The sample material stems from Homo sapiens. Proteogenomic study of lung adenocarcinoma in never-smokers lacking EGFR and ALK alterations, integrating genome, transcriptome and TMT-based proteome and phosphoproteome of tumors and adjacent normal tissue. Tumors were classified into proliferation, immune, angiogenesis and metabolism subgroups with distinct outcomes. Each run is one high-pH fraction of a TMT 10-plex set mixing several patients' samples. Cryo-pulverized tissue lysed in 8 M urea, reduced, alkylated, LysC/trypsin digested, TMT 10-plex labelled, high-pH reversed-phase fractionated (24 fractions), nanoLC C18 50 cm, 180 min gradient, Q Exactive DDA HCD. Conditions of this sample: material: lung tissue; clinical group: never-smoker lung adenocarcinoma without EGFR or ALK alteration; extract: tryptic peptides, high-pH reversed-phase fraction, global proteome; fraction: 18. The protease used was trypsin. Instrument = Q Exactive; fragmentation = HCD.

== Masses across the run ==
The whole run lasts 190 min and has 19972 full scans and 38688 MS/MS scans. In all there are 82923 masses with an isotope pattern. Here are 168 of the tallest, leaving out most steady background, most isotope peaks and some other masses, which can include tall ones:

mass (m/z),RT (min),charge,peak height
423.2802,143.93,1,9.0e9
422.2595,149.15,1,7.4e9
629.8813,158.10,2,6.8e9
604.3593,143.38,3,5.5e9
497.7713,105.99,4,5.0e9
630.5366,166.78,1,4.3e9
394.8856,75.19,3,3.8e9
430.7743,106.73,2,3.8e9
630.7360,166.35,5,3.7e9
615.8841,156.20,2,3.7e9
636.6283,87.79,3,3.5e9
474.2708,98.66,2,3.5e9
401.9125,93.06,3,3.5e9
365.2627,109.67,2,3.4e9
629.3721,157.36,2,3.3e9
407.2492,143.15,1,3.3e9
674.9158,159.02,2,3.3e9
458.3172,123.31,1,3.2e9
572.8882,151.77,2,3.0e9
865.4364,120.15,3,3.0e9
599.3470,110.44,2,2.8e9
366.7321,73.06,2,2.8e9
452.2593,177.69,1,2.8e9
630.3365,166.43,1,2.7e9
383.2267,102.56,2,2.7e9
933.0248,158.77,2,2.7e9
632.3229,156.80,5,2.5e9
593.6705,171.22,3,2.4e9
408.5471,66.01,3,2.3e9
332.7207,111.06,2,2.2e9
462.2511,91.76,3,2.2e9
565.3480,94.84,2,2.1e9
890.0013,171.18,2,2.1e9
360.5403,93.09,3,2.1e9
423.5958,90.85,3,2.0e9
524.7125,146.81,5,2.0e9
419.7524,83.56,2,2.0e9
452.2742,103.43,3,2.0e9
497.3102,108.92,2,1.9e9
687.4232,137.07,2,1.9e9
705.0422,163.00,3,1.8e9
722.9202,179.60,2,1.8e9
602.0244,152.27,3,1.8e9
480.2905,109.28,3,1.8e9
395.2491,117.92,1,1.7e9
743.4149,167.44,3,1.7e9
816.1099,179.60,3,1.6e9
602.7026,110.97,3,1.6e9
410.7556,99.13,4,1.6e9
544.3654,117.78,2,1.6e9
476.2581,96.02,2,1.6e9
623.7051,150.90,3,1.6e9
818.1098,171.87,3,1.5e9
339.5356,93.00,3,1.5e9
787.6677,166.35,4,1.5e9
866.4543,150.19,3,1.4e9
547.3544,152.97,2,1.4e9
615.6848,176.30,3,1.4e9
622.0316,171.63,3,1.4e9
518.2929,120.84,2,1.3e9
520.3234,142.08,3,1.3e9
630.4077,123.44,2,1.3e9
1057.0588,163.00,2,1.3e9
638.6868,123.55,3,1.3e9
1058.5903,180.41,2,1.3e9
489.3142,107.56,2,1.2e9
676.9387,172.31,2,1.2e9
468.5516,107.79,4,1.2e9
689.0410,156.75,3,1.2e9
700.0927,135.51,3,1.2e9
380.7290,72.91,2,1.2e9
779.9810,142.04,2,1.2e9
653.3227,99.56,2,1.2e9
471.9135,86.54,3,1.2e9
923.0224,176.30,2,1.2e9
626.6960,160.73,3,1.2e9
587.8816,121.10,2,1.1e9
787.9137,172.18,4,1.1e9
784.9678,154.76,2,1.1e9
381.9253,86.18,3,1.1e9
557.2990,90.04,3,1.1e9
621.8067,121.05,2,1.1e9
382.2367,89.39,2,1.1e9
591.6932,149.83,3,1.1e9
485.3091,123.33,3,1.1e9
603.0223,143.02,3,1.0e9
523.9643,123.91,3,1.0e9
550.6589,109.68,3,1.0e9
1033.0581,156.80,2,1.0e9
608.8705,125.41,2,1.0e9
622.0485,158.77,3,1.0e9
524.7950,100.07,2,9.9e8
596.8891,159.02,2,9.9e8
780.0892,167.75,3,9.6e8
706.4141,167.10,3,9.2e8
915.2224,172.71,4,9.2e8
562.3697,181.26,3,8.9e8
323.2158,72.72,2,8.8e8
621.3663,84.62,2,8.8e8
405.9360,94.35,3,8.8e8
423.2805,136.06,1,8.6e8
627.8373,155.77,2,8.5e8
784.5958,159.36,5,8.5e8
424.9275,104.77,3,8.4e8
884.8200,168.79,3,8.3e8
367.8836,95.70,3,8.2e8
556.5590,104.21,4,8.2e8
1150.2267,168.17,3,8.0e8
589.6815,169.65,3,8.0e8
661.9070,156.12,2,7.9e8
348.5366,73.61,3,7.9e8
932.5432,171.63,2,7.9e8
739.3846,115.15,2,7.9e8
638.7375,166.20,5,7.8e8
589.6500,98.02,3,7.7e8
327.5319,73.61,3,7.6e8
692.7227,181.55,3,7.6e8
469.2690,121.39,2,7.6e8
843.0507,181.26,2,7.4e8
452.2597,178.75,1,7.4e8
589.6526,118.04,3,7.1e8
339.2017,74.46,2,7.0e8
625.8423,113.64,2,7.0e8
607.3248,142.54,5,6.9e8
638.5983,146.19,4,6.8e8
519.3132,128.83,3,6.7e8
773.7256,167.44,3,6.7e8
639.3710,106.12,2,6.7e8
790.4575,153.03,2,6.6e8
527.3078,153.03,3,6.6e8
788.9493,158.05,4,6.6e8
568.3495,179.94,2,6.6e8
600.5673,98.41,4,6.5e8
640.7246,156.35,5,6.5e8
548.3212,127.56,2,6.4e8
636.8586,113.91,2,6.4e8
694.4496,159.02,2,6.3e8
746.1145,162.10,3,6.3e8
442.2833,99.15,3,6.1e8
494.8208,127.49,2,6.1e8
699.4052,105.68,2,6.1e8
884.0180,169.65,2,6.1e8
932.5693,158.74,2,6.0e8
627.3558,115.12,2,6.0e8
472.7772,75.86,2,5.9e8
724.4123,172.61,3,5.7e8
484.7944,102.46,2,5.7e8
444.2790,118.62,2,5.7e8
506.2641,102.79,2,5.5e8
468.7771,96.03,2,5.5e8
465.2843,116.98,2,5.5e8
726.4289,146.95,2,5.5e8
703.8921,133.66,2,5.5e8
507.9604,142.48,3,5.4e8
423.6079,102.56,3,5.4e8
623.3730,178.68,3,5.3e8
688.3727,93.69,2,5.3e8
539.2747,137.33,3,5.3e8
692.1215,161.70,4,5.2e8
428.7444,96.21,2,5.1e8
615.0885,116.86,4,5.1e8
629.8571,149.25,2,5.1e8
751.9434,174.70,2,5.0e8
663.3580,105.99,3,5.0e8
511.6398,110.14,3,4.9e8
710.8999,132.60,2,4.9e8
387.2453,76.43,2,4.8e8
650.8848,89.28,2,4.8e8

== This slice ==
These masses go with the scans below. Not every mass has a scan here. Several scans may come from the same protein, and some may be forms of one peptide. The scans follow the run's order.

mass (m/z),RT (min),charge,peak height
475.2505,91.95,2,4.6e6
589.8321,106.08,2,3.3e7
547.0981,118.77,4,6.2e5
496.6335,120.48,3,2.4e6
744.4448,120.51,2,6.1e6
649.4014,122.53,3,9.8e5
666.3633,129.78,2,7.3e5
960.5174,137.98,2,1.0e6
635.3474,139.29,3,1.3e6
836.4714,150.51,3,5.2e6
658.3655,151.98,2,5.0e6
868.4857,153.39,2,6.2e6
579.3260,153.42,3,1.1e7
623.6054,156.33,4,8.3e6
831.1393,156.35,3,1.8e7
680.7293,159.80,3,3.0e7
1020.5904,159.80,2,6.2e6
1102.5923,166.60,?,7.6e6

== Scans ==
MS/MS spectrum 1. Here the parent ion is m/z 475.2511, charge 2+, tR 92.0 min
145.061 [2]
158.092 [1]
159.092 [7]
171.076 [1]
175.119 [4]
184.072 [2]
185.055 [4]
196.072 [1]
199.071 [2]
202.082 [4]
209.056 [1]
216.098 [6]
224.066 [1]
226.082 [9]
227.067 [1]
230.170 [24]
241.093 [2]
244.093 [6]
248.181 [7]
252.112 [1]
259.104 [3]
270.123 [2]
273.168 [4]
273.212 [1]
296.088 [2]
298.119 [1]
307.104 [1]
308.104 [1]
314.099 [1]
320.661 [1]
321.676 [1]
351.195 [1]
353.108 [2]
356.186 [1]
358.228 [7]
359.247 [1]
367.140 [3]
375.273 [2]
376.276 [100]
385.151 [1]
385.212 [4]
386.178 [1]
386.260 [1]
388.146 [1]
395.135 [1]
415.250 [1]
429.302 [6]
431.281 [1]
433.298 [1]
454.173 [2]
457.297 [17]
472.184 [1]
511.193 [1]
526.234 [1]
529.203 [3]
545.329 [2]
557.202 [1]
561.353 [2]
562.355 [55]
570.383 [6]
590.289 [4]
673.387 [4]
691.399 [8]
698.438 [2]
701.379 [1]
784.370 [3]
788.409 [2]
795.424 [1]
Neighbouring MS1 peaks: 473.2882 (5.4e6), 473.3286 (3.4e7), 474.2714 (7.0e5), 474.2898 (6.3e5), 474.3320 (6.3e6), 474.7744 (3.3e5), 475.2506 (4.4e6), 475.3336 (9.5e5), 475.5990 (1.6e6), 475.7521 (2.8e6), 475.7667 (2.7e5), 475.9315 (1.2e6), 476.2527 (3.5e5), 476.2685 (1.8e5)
Explained peaks:
376.276	y1 +K(tmt)
562.355	y2 +W
691.399	y3 +E
145.061	b2 +GS
202.082	b3 +G
259.104	b4 +G
388.146	b5 +E
359.247	y1-NH3
545.329	y2-NH3
673.387	y3-H2O
788.409	y5-NH3
184.072	b3-H2O
241.093	b4-H2O
226.082	internal GGE-H2O
244.093	internal GGE
159.092	imm. W
230.170	whole tag
Sequence: GSGGEWK(tmt) (prob. 0.95)
Protein: Neuroblast differentiation-associated protein AHNAK (AHNAK, Q09666)

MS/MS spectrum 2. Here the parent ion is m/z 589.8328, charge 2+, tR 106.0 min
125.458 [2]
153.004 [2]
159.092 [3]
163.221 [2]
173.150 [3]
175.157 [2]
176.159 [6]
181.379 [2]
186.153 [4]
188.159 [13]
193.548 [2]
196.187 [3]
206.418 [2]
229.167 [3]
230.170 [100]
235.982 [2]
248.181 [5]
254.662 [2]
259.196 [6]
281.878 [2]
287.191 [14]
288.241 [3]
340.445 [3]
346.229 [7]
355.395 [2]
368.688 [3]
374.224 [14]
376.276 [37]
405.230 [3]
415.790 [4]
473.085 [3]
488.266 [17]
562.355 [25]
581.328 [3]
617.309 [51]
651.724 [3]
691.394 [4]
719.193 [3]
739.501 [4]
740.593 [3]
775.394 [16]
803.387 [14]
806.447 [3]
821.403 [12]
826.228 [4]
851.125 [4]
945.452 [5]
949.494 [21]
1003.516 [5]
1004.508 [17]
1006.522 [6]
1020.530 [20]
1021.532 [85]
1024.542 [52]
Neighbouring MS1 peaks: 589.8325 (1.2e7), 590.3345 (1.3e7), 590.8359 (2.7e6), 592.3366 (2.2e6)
Against scan 1, the neutral mass is about 229.16 Da heavier. Recurring here: that scan's y1, y2 and y3. Moved by the same mass: that scan's b2 to 374.224, b4 to 488.266, b5 to 617.309.
Explained peaks:
376.276	y1 +K(tmt)
562.355	y2 +W
691.394	y3 +E
287.191	b1 +(tmt)-G
374.224	b2 +S
488.266	b4 +GG
617.309	b5 +E
803.387	b6 +W
259.196	a1
346.229	a2
775.394	a6
159.092	imm. W
230.170	whole tag
Sequence: (tmt)-GSGGEWK(tmt) (prob. 0.95)
Protein: Neuroblast differentiation-associated protein AHNAK (AHNAK, Q09666)

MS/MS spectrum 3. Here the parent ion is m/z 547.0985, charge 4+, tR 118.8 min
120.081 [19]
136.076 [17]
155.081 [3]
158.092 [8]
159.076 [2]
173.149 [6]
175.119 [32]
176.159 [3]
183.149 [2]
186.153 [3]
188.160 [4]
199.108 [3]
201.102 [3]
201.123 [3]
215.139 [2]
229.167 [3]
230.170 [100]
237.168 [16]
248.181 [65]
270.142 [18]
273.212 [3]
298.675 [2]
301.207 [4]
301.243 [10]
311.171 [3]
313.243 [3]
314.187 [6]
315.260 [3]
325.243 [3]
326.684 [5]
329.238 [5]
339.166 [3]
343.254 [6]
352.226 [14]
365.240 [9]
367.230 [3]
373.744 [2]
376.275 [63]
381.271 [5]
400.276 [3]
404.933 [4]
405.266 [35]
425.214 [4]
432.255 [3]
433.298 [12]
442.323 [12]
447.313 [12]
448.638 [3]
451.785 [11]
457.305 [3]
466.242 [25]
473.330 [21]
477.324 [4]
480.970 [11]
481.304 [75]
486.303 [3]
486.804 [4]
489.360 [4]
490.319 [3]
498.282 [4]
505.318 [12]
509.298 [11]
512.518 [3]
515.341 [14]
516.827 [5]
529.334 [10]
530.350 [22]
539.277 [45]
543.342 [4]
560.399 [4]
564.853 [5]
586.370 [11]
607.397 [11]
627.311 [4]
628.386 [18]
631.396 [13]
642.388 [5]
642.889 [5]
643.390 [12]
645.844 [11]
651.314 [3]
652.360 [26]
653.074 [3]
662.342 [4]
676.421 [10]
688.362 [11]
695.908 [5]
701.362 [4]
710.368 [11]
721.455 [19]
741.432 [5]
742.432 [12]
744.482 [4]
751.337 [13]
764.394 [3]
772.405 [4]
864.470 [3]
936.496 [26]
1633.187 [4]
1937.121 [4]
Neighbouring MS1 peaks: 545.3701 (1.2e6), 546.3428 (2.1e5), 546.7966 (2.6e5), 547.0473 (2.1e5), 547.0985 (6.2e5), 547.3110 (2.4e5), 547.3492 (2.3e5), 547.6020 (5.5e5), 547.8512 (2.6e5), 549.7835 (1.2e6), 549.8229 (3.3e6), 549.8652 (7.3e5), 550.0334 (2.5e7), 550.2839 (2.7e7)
Explained peaks:
376.275	y1 +K(tmt)
473.330	y2 +P
237.168	y2^2
530.350	y3 +G
631.396	y4 +T
744.482	y5 +I
486.804	y7^2 +ID
607.397	b5^2
405.266	b5^3
721.455	b7^2 +ID
481.304	b7^3
230.170	whole tag
Sequence: (tmt)-GK(tmt)K(tmt)PDIDITGPK(tmt) (prob. 0.85)
Protein: Neuroblast differentiation-associated protein AHNAK (AHNAK, Q09666)

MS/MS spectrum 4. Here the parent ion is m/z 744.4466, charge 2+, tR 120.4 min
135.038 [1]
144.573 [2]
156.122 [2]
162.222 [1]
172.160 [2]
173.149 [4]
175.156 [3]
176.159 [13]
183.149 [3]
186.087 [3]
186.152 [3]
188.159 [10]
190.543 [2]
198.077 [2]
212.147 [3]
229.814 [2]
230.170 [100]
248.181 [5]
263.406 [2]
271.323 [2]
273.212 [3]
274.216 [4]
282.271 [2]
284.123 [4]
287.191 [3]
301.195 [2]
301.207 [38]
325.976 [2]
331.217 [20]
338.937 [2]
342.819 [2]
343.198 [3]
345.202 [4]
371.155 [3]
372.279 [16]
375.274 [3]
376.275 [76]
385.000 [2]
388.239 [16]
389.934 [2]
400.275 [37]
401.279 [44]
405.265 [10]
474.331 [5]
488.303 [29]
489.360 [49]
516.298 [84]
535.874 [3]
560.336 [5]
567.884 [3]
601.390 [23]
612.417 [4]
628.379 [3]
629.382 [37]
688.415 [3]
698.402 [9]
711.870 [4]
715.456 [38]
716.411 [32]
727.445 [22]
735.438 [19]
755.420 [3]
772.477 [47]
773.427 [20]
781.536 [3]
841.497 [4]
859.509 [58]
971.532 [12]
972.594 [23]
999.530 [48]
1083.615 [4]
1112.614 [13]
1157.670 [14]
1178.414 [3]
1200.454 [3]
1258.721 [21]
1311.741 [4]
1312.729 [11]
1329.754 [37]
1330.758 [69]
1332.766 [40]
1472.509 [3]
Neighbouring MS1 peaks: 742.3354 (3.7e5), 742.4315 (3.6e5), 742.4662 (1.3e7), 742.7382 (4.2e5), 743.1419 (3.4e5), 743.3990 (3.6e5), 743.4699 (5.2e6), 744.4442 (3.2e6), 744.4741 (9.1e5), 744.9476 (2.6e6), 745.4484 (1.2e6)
Explained peaks:
376.275	y1 +K(tmt)
489.360	y2 +I
715.456	y4 +PE
772.477	y5 +G
859.509	y6 +S
972.594	y7 +I
1157.670	y9 +GQ
331.217	b1 +(tmt)-T
388.239	b2 +G
516.298	b3 +Q
629.382	b4 +I
716.411	b5 +S
999.530	b8 +GPE
1112.614	b9 +I
841.497	y6-H2O
1083.615	y8-NH3
698.402	b5-H2O
755.420	b6-H2O
488.303	a3
601.390	a4
688.415	a5
971.532	a8
735.438	precursor-H2O^2
186.087	internal GQ
284.123	internal GPE
371.155	internal SGPE
230.170	whole tag
Sequence: (tmt)-TGQISGPEIK(tmt) (prob. 0.99)
Protein: Neuroblast differentiation-associated protein AHNAK (AHNAK, Q09666)

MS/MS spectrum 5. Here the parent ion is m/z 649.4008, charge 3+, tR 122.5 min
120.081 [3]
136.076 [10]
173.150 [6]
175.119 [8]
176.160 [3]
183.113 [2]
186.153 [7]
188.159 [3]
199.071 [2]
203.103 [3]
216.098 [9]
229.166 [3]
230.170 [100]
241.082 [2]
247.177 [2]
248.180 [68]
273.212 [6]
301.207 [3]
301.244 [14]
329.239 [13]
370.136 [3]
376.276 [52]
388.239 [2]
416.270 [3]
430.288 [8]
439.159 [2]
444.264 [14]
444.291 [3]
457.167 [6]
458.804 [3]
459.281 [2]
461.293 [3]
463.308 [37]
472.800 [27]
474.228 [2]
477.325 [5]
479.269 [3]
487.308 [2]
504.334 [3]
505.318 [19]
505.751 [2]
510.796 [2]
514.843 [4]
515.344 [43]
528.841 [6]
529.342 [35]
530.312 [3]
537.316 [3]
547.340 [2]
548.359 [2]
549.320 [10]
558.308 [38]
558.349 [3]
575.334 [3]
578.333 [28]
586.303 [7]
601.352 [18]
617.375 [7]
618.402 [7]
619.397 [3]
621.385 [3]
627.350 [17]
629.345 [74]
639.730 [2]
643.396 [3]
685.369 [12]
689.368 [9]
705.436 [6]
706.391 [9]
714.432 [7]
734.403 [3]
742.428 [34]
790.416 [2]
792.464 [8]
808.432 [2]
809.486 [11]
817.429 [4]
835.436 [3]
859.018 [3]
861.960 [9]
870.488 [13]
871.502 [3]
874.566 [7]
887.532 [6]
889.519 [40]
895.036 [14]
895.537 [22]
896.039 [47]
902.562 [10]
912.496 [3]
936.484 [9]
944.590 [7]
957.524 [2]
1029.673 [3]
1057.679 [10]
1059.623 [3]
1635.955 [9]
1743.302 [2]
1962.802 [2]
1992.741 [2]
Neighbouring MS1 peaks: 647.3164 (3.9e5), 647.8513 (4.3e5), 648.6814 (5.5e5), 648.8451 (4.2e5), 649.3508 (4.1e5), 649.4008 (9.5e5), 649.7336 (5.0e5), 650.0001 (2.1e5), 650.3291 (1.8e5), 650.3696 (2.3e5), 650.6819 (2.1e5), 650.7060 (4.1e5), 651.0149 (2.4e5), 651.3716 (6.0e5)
Explained peaks:
376.276	y1 +K(tmt)
505.318	y2 +E
618.402	y3 +I
705.436	y4 +S
792.464	y5 +S
889.519	y6 +P
1059.623	y8 +GL
809.486	y11^2 +SNK(tmt)
329.239	b1 +(tmt)-V
416.270	b2 +S
530.312	b3 +N
444.291	b4^2 +K(tmt)
944.590	b5 +G
472.800	b5^2
1057.679	b6 +L
529.342	b6^2
621.385	b8^2 +PS
487.308	y2-H2O
871.502	y6-H2O
301.244	a1
643.396	precursor-H2O^3
230.170	whole tag
Sequence: (tmt)-VSNK(tmt)GLPSSIEK(tmt) (prob. 0.99)
Protein: Immunoglobulin heavy constant gamma 4 (IGHG4, P01861)

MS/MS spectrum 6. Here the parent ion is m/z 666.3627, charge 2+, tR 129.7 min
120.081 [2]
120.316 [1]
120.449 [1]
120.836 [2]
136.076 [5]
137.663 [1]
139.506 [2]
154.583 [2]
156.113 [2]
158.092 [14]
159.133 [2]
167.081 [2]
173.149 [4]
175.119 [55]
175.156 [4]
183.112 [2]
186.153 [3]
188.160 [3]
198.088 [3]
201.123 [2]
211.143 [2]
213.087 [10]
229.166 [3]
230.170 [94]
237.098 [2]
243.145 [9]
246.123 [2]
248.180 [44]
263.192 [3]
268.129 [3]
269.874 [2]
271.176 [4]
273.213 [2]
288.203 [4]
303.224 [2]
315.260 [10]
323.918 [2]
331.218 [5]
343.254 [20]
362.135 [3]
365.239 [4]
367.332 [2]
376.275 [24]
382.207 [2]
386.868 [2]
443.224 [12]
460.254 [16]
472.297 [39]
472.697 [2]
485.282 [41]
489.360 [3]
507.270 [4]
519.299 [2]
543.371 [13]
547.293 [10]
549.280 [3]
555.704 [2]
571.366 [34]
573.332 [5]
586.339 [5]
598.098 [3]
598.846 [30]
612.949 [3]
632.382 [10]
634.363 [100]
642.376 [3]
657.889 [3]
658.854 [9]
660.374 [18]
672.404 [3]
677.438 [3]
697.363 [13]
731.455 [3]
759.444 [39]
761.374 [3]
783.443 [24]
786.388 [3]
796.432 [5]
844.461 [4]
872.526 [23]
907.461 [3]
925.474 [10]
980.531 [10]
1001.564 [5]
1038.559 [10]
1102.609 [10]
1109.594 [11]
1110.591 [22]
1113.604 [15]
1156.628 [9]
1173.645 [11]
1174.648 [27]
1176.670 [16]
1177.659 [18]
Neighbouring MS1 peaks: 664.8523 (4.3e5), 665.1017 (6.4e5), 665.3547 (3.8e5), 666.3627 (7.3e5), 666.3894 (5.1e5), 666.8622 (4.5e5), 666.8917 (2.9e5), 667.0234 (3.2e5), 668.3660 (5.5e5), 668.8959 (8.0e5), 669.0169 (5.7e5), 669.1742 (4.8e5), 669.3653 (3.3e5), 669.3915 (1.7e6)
Explained peaks:
175.119	y1 +R
288.203	y2 +I
549.280	y4 +M(ox)N
343.254	b1 +(tmt)-L
472.297	b2 +E
571.366	b3 +V
783.443	b5 +PD
158.092	y1-NH3
271.176	y2-NH3
485.282	y4-CH4SO
697.363	y6-CH4SO
796.432	y7-CH4SO
925.474	y8-CH4SO
315.260	a1
543.371	a3
634.363	precursor-CH4SO^2
230.170	whole tag
Sequence: (tmt)-LEVPDM(ox)NIR (prob. 0.99)
Protein: Neuroblast differentiation-associated protein AHNAK (AHNAK, Q09666)

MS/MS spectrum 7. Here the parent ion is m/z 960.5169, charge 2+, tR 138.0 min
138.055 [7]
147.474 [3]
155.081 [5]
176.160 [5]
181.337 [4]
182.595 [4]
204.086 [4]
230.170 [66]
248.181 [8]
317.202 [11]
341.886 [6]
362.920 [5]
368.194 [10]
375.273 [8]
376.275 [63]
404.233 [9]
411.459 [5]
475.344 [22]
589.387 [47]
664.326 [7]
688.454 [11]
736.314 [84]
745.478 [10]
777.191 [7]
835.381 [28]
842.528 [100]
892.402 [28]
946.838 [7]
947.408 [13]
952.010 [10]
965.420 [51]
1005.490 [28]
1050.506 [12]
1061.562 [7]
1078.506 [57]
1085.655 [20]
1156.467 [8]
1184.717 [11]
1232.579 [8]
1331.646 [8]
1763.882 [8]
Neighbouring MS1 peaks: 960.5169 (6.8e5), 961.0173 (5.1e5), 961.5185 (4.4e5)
Explained peaks: none made
Sequence: no reliable match

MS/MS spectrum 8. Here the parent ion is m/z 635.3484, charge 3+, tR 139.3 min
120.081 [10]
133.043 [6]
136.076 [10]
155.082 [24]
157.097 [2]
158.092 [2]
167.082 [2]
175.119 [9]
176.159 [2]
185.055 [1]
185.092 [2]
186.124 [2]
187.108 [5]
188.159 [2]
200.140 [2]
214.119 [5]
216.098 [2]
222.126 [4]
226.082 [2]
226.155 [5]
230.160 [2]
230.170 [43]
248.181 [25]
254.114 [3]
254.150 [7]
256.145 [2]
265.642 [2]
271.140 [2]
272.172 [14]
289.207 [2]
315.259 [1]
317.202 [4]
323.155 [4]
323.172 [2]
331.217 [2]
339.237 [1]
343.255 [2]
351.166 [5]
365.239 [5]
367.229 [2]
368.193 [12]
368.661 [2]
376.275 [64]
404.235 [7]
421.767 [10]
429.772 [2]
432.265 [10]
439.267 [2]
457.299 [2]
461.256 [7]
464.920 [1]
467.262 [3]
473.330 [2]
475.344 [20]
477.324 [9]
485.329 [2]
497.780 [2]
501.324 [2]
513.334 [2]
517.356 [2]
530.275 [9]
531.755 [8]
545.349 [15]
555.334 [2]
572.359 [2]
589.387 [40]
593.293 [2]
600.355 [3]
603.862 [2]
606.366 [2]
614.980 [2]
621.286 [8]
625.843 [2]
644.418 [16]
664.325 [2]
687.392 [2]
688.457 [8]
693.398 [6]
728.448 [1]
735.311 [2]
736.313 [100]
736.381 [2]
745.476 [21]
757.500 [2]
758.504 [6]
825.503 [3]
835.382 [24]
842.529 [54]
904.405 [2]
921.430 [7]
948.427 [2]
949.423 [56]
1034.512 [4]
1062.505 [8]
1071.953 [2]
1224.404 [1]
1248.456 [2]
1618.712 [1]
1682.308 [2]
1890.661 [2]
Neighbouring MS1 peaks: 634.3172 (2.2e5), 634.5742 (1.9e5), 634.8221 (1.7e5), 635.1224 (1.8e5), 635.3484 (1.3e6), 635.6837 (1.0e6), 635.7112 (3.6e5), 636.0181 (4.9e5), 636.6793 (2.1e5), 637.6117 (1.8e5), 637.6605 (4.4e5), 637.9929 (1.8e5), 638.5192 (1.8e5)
Explained peaks:
376.275	y1 +K(tmt)
475.344	y2 +V
589.387	y3 +N
688.457	y4 +V
745.476	y5 +G
842.529	y6 +P
421.767	y6^2
317.202	b1 +(tmt)-S
404.235	b2 +S
461.256	b3 +G
621.286	b4 +C(cam)
736.313	b5 +D
835.382	b6 +V
949.423	b7 +N
1062.505	b8 +L
572.359	y3-NH3
728.448	y5-NH3
825.503	y6-NH3
289.207	a1
593.293	a4
921.430	a7
1034.512	a8
155.082	internal PG
157.097	internal GV
186.124	internal VN-CO
214.119	internal VN
254.150	internal PGV
271.140	internal GVN
368.193	internal PGVN
467.262	internal PGVNV
133.043	imm. C(cam)
230.170	whole tag
Sequence: (tmt)-SSGC(cam)DVNLPGVNVK(tmt) (prob. 0.99)
Protein: Neuroblast differentiation-associated protein AHNAK (AHNAK, Q09666)

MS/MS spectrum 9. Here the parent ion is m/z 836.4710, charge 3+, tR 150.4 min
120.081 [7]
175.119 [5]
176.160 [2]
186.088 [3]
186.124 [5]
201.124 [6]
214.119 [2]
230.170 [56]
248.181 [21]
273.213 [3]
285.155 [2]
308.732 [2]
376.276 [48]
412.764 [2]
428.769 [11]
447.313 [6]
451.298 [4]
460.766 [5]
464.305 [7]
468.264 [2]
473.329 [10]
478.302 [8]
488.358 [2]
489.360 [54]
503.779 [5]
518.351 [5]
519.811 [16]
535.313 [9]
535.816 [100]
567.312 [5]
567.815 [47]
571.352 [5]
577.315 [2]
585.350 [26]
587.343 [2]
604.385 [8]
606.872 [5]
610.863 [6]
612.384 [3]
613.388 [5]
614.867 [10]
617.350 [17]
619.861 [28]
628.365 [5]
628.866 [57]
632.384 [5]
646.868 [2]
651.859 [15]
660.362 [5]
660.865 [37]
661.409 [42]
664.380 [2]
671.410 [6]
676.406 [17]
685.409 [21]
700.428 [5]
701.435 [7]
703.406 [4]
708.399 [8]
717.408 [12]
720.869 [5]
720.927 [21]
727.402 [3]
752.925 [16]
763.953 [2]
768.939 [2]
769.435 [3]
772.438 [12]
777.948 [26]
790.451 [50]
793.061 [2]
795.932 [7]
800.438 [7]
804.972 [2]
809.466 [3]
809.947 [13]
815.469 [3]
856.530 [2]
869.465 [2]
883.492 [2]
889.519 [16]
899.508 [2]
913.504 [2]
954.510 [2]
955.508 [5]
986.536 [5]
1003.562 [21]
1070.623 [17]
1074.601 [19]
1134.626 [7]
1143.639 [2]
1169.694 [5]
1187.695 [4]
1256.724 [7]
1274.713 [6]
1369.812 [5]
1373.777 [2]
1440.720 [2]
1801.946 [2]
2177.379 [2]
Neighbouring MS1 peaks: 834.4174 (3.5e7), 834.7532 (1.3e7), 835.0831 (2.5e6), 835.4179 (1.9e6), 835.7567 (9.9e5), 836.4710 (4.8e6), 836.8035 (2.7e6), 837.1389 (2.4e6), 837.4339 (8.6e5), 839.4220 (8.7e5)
Explained peaks:
376.276	y1 +K(tmt)
489.360	y2 +L
604.385	y3 +D
661.409	y4 +G
790.451	y5 +E
889.519	y6 +V
1003.562	y7 +N
1074.601	y8 +A
1274.713	y10 +SL
1373.777	y11 +V
460.766	b4^2
1134.626	b6 +VD
567.815	b6^2
617.350	b7^2 +V
660.865	b8^2 +S
717.408	b9^2 +L
752.925	b10^2 +A
809.947	b11^2 +N
772.438	y5-H2O
986.536	y7-NH3
856.530	b4-CH4SO
1070.623	b6-CH4SO
1169.694	b7-CH4SO
1256.724	b8-CH4SO
651.859	b8-H2O^2
1369.812	b9-CH4SO
708.399	b9-H2O^2
186.088	internal AN
186.124	internal NV-CO
201.124	internal SL
214.119	internal NV
285.155	internal ANV
230.170	whole tag
Sequence: (tmt)-M(ox)K(tmt)GEVDVSLANVEGDLK(tmt) (prob. 0.99)
Protein: Neuroblast differentiation-associated protein AHNAK (AHNAK, Q09666)

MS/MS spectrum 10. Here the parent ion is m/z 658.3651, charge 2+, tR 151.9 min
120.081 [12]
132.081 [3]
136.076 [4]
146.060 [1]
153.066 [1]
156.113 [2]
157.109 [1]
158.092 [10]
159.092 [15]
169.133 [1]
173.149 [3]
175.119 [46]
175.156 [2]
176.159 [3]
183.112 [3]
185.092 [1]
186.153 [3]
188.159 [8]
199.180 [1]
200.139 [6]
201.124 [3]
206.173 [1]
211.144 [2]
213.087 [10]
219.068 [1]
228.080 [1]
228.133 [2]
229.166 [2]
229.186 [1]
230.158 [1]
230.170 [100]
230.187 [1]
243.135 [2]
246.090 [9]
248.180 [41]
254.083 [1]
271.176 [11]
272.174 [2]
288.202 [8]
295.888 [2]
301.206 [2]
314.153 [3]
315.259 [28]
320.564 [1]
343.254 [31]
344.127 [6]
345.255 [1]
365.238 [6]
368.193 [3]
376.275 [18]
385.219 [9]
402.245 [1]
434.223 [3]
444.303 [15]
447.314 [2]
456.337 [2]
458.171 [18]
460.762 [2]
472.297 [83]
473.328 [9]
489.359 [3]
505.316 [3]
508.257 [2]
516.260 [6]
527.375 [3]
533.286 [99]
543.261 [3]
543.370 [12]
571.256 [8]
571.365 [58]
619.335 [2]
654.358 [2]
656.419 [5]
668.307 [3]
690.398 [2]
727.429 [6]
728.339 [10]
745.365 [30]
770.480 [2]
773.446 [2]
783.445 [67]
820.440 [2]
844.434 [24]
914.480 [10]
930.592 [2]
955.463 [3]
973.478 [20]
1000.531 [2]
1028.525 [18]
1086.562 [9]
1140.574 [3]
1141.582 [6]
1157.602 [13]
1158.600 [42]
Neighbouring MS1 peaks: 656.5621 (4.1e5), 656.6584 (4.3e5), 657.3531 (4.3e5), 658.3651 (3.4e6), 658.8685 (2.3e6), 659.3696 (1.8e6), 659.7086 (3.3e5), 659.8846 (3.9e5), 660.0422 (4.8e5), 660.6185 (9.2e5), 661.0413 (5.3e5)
Relative to scan 6, the neutral mass is about 16.00 Da lighter. The peaks in common include scan 6's b1, b2, b3, b5, y1 and y2. Moved by the same mass: scan 6's y4 to 533.286.
Explained peaks:
175.119	y1 +R
288.202	y2 +I
402.245	y3 +N
533.286	y4 +M
745.365	y6 +PD
844.434	y7 +V
973.478	y8 +E
343.254	b1 +(tmt)-L
472.297	b2 +E
571.365	b3 +V
783.445	b5 +PD
914.480	b6 +M
1028.525	b7 +N
157.109	y1-H2O
158.092	y1-NH3
271.176	y2-NH3
385.219	y3-NH3
516.260	y4-NH3
728.339	y6-NH3
955.463	y8-H2O
315.259	a1
444.303	a2
543.370	a3
1000.531	a7
185.092	internal PD-CO
200.139	internal NI-CO
213.087	internal PD
228.133	internal NI
246.090	internal MN
344.127	internal PDM
458.171	internal PDMN
571.256	internal PDMNI
230.170	whole tag
Sequence: (tmt)-LEVPDMNIR (prob. 0.99)
Protein: Neuroblast differentiation-associated protein AHNAK (AHNAK, Q09666)

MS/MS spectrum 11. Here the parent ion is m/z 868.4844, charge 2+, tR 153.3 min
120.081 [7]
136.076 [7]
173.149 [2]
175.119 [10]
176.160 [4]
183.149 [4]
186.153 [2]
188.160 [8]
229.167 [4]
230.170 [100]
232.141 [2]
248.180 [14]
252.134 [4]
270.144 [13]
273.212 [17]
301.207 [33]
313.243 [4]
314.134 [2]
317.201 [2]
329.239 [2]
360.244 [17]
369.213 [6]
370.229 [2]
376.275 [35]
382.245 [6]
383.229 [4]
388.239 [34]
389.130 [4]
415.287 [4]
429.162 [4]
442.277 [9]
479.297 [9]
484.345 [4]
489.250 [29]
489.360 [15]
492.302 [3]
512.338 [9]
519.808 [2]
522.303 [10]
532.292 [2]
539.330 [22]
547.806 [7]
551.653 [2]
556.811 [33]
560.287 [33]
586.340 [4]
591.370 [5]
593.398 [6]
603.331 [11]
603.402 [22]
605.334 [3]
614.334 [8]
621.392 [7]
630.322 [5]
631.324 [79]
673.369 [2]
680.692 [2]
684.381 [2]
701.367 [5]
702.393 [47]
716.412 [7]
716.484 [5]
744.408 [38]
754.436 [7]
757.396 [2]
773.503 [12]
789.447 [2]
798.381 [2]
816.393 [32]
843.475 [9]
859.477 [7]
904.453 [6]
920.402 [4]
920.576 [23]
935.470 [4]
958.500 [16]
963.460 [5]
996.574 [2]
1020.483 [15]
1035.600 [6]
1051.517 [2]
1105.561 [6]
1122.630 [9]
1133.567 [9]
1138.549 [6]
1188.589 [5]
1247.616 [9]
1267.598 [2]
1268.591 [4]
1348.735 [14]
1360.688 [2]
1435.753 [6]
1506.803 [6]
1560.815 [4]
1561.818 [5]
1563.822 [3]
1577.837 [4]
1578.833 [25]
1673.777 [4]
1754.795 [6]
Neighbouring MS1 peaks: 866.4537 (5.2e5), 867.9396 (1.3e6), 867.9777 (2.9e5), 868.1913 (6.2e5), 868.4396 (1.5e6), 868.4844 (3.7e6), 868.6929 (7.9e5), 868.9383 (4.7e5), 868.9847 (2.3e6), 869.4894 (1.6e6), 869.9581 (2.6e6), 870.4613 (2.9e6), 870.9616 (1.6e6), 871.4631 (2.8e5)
Explained peaks:
376.275	y1 +K(tmt)
489.360	y2 +L
603.402	y3 +N
716.484	y4 +I
773.503	y5 +G
920.576	y6 +F
1035.600	y7 +D
1122.630	y8 +S
1348.735	y10 +PE
1435.753	y11 +S
301.207	b1 +(tmt)-A
388.239	b2 +S
614.334	b4 +PE
701.367	b5 +S
816.393	b6 +D
963.460	b7 +F
1020.483	b8 +G
1133.567	b9 +I
1247.616	b10 +N
1360.688	b11 +L
370.229	b2-H2O
798.381	b6-H2O
273.212	a1
360.244	a2
586.340	a4
673.369	a5
935.470	a7
859.477	precursor-H2O^2
314.134	internal SPE
429.162	internal PESD
120.081	imm. F
230.170	whole tag
Sequence: (tmt)-ASPESDFGINLK(tmt) (prob. 0.99)
Protein: Neuroblast differentiation-associated protein AHNAK (AHNAK, Q09666)

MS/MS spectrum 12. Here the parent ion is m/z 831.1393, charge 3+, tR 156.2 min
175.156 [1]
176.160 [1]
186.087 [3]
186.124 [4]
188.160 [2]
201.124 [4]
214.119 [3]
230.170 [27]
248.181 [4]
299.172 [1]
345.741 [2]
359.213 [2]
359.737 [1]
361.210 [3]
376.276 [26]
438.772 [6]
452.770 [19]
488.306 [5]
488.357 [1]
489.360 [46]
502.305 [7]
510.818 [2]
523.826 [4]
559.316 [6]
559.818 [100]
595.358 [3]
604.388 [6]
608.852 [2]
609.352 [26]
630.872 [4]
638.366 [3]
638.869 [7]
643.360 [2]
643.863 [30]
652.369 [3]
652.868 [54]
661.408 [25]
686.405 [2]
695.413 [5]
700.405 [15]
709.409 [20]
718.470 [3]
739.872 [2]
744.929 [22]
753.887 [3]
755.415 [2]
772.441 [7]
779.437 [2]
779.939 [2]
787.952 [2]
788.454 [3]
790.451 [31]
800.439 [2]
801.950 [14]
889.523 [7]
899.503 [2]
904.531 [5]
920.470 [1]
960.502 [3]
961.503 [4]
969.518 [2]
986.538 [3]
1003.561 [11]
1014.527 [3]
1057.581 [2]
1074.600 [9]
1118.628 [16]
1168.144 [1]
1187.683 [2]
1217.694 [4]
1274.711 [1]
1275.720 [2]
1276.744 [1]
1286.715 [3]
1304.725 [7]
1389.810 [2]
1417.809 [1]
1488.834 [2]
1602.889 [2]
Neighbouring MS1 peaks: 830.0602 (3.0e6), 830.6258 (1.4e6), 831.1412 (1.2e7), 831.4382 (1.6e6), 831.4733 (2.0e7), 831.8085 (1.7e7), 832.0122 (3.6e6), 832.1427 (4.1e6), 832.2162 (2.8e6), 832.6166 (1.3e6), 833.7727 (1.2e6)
Against scan 9, this peptide measures about 16.00 Da lighter. Shared peaks include that scan's y2, y3, y4, y5, y6, y7, y8 and y10. Moved by the same mass, divided by the ion's charge: scan 9's b4^2 to 452.770, b6 to 1118.628, b6^2 to 559.818, b7^2 to 609.352, b8^2 to 652.868.
Explained peaks:
376.276	y1 +K(tmt)
489.360	y2 +L
604.388	y3 +D
661.408	y4 +G
790.451	y5 +E
889.523	y6 +V
1003.561	y7 +N
1074.600	y8 +A
1187.683	y9 +L
1274.711	y10 +S
361.210	b1 +(tmt)-M
718.470	b2 +K(tmt)
359.737	b2^2
904.531	b4 +GE
452.770	b4^2
502.305	b5^2 +V
1118.628	b6 +D
559.818	b6^2
1217.694	b7 +V
609.352	b7^2
1304.725	b8 +S
652.868	b8^2
1417.809	b9 +L
709.409	b9^2
744.929	b10^2 +A
1602.889	b11 +N
801.950	b11^2
772.441	y5-H2O
986.538	y7-NH3
1057.581	y8-NH3
1286.715	b8-H2O
643.863	b8-H2O^2
700.405	b9-H2O^2
1389.810	a9
186.087	internal AN
186.124	internal NV-CO
201.124	internal SL
214.119	internal NV
299.172	internal LAN
230.170	whole tag
Sequence: (tmt)-MK(tmt)GEVDVSLANVEGDLK(tmt) (prob. 0.99)
Protein: Neuroblast differentiation-associated protein AHNAK (AHNAK, Q09666)

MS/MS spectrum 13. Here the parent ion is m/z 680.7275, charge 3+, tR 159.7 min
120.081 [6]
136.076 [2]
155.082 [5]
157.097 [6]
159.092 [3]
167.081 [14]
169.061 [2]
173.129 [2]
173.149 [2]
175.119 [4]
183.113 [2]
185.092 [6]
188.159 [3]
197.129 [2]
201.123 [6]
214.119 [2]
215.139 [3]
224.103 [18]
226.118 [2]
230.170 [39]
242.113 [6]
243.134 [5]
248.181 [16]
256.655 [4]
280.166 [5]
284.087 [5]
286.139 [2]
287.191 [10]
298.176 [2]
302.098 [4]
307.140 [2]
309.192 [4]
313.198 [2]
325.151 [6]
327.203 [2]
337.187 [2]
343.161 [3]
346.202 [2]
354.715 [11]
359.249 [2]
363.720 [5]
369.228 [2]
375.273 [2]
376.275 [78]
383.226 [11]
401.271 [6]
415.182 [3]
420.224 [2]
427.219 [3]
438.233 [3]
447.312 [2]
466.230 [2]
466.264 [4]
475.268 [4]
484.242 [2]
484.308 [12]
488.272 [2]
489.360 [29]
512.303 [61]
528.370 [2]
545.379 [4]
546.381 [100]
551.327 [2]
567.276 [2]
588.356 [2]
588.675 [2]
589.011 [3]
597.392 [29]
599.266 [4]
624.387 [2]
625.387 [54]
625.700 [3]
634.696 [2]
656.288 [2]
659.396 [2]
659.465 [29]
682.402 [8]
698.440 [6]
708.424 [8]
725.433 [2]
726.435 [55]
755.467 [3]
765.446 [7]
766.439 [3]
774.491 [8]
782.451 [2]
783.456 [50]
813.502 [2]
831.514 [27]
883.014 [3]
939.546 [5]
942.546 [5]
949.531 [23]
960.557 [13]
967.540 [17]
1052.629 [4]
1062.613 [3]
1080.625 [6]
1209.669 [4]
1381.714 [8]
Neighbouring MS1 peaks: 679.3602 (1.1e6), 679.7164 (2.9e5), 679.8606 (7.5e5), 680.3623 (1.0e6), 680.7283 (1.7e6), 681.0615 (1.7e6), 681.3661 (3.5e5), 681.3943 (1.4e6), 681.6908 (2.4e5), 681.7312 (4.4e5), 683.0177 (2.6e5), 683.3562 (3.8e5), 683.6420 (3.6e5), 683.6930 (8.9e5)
Explained peaks:
376.275	y1 +K(tmt)
489.360	y2 +L
546.381	y3 +G
659.465	y4 +L
774.491	y5 +D
831.514	y6 +G
960.557	y7 +E
287.191	b1 +(tmt)-G
512.303	b3 +PQ
625.387	b4 +I
726.435	b5 +T
783.456	b6 +G
967.540	b8 +PS
1080.625	b9 +L
1209.669	b10 +E
1381.714	b12 +GD
359.249	y1-NH3
528.370	y3-H2O
813.502	y6-H2O
942.546	y7-H2O
708.424	b5-H2O
765.446	b6-H2O
949.531	b8-H2O
1062.613	b9-H2O
484.308	a3
597.392	a4
698.440	a5
939.546	a8
1052.629	a9
155.082	internal GP
157.097	internal PS-CO
167.081	internal PS-H2O
173.129	internal SL-CO
183.113	internal SL-H2O
185.092	internal PS
197.129	internal IT-H2O
201.123	internal SL
215.139	internal IT
224.103	internal GPS-H2O
226.118	internal PQ
242.113	internal GPS
243.134	internal LE
280.166	internal PSL-H2O
284.087	internal EGD-H2O
286.139	internal GDL
298.176	internal PSL
302.098	internal EGD
343.161	internal TGPS
415.182	internal LEGD
427.219	internal PSLE
484.242	internal PSLEG
599.266	internal PSLEGD
230.170	whole tag
Sequence: (tmt)-GPQITGPSLEGDLGLK(tmt) (prob. 0.99)
Protein: Neuroblast differentiation-associated protein AHNAK (AHNAK, Q09666)

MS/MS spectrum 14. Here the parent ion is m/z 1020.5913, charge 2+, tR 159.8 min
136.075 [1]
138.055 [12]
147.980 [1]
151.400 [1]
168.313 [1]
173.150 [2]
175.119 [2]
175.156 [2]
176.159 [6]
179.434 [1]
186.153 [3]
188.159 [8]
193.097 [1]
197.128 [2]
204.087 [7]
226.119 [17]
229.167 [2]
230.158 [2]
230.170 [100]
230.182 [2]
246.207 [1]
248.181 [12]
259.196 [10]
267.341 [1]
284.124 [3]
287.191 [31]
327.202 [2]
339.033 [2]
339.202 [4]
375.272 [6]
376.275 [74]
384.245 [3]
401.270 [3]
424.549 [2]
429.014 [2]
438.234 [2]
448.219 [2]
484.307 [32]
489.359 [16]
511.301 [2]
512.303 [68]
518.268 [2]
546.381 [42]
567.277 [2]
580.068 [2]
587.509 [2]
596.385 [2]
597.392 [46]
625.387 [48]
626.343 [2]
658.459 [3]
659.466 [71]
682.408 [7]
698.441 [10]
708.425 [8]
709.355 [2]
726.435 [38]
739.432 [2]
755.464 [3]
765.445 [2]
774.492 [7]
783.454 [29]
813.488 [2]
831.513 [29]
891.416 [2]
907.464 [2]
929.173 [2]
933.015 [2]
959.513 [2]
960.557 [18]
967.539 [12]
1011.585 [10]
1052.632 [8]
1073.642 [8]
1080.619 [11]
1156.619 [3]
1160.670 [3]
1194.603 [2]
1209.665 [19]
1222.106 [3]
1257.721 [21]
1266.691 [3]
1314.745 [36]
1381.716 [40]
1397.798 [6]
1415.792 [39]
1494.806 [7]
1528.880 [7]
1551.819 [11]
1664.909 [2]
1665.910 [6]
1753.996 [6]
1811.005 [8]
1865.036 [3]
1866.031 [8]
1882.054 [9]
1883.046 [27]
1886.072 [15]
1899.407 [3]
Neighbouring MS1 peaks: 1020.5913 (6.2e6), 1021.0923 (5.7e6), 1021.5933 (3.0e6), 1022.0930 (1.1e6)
The same neutral mass as scan 13, at another charge and at about the same time. The peaks in common include that scan's b12, y1, y2, y3, y4, y5, y6 and y7.
Explained peaks:
376.275	y1 +K(tmt)
489.359	y2 +L
546.381	y3 +G
659.466	y4 +L
774.492	y5 +D
831.513	y6 +G
960.557	y7 +E
1073.642	y8 +L
1160.670	y9 +S
1257.721	y10 +P
1314.745	y11 +G
1415.792	y12 +T
1528.880	y13 +I
1753.996	y15 +PQ
287.191	b1 +(tmt)-G
384.245	b2 +P
512.303	b3 +Q
625.387	b4 +I
726.435	b5 +T
783.454	b6 +G
967.539	b8 +PS
1080.619	b9 +L
1209.665	b10 +E
1266.691	b11 +G
1381.716	b12 +D
1494.806	b13 +L
1551.819	b14 +G
1664.909	b15 +L
708.425	b5-H2O
765.445	b6-H2O
259.196	a1
484.307	a3
597.392	a4
698.441	a5
755.464	a6
1052.632	a9
1011.585	precursor-H2O^2
226.119	internal PQ
339.202	internal PQI
230.170	whole tag
Sequence: (tmt)-GPQITGPSLEGDLGLK(tmt) (prob. 0.99)
Protein: Neuroblast differentiation-associated protein AHNAK (AHNAK, Q09666)

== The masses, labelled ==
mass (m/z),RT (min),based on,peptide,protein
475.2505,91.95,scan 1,GSGGEWK(tmt),AHNAK
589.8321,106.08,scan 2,(tmt)-GSGGEWK(tmt),AHNAK
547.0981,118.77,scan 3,(tmt)-GK(tmt)K(tmt)PDIDITGPK(tmt),AHNAK
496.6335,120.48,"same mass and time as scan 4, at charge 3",(tmt)-TGQISGPEIK(tmt),AHNAK
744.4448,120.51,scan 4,(tmt)-TGQISGPEIK(tmt),AHNAK
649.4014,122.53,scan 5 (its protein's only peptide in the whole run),(tmt)-VSNK(tmt)GLPSSIEK(tmt),IGHG4 (rests on one peptide)
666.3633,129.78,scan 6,(tmt)-LEVPDM(ox)NIR,AHNAK
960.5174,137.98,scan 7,not assigned,-
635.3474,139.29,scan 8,(tmt)-SSGC(cam)DVNLPGVNVK(tmt),AHNAK
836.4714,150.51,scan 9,(tmt)-M(ox)K(tmt)GEVDVSLANVEGDLK(tmt),AHNAK
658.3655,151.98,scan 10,(tmt)-LEVPDMNIR,AHNAK
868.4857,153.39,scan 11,(tmt)-ASPESDFGINLK(tmt),AHNAK
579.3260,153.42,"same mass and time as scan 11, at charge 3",(tmt)-ASPESDFGINLK(tmt),AHNAK
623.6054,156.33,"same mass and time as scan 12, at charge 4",(tmt)-MK(tmt)GEVDVSLANVEGDLK(tmt),AHNAK
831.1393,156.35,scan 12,(tmt)-MK(tmt)GEVDVSLANVEGDLK(tmt),AHNAK
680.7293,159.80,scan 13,(tmt)-GPQITGPSLEGDLGLK(tmt),AHNAK
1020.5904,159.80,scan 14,(tmt)-GPQITGPSLEGDLGLK(tmt),AHNAK
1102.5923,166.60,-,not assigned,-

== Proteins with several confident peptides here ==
- Scans 1, 2, 3, 4, 6, 8, 9, 10, 11, 12, 13 and 14: 8 peptides of Neuroblast differentiation-associated protein AHNAK (AHNAK, Q09666). These scans cover residues 372-387, 2482-2490, 3233-3249, 3373-3384, 5499-5512, 5515-5524, 5551-5562 and 5592-5598 of its 5890 residues.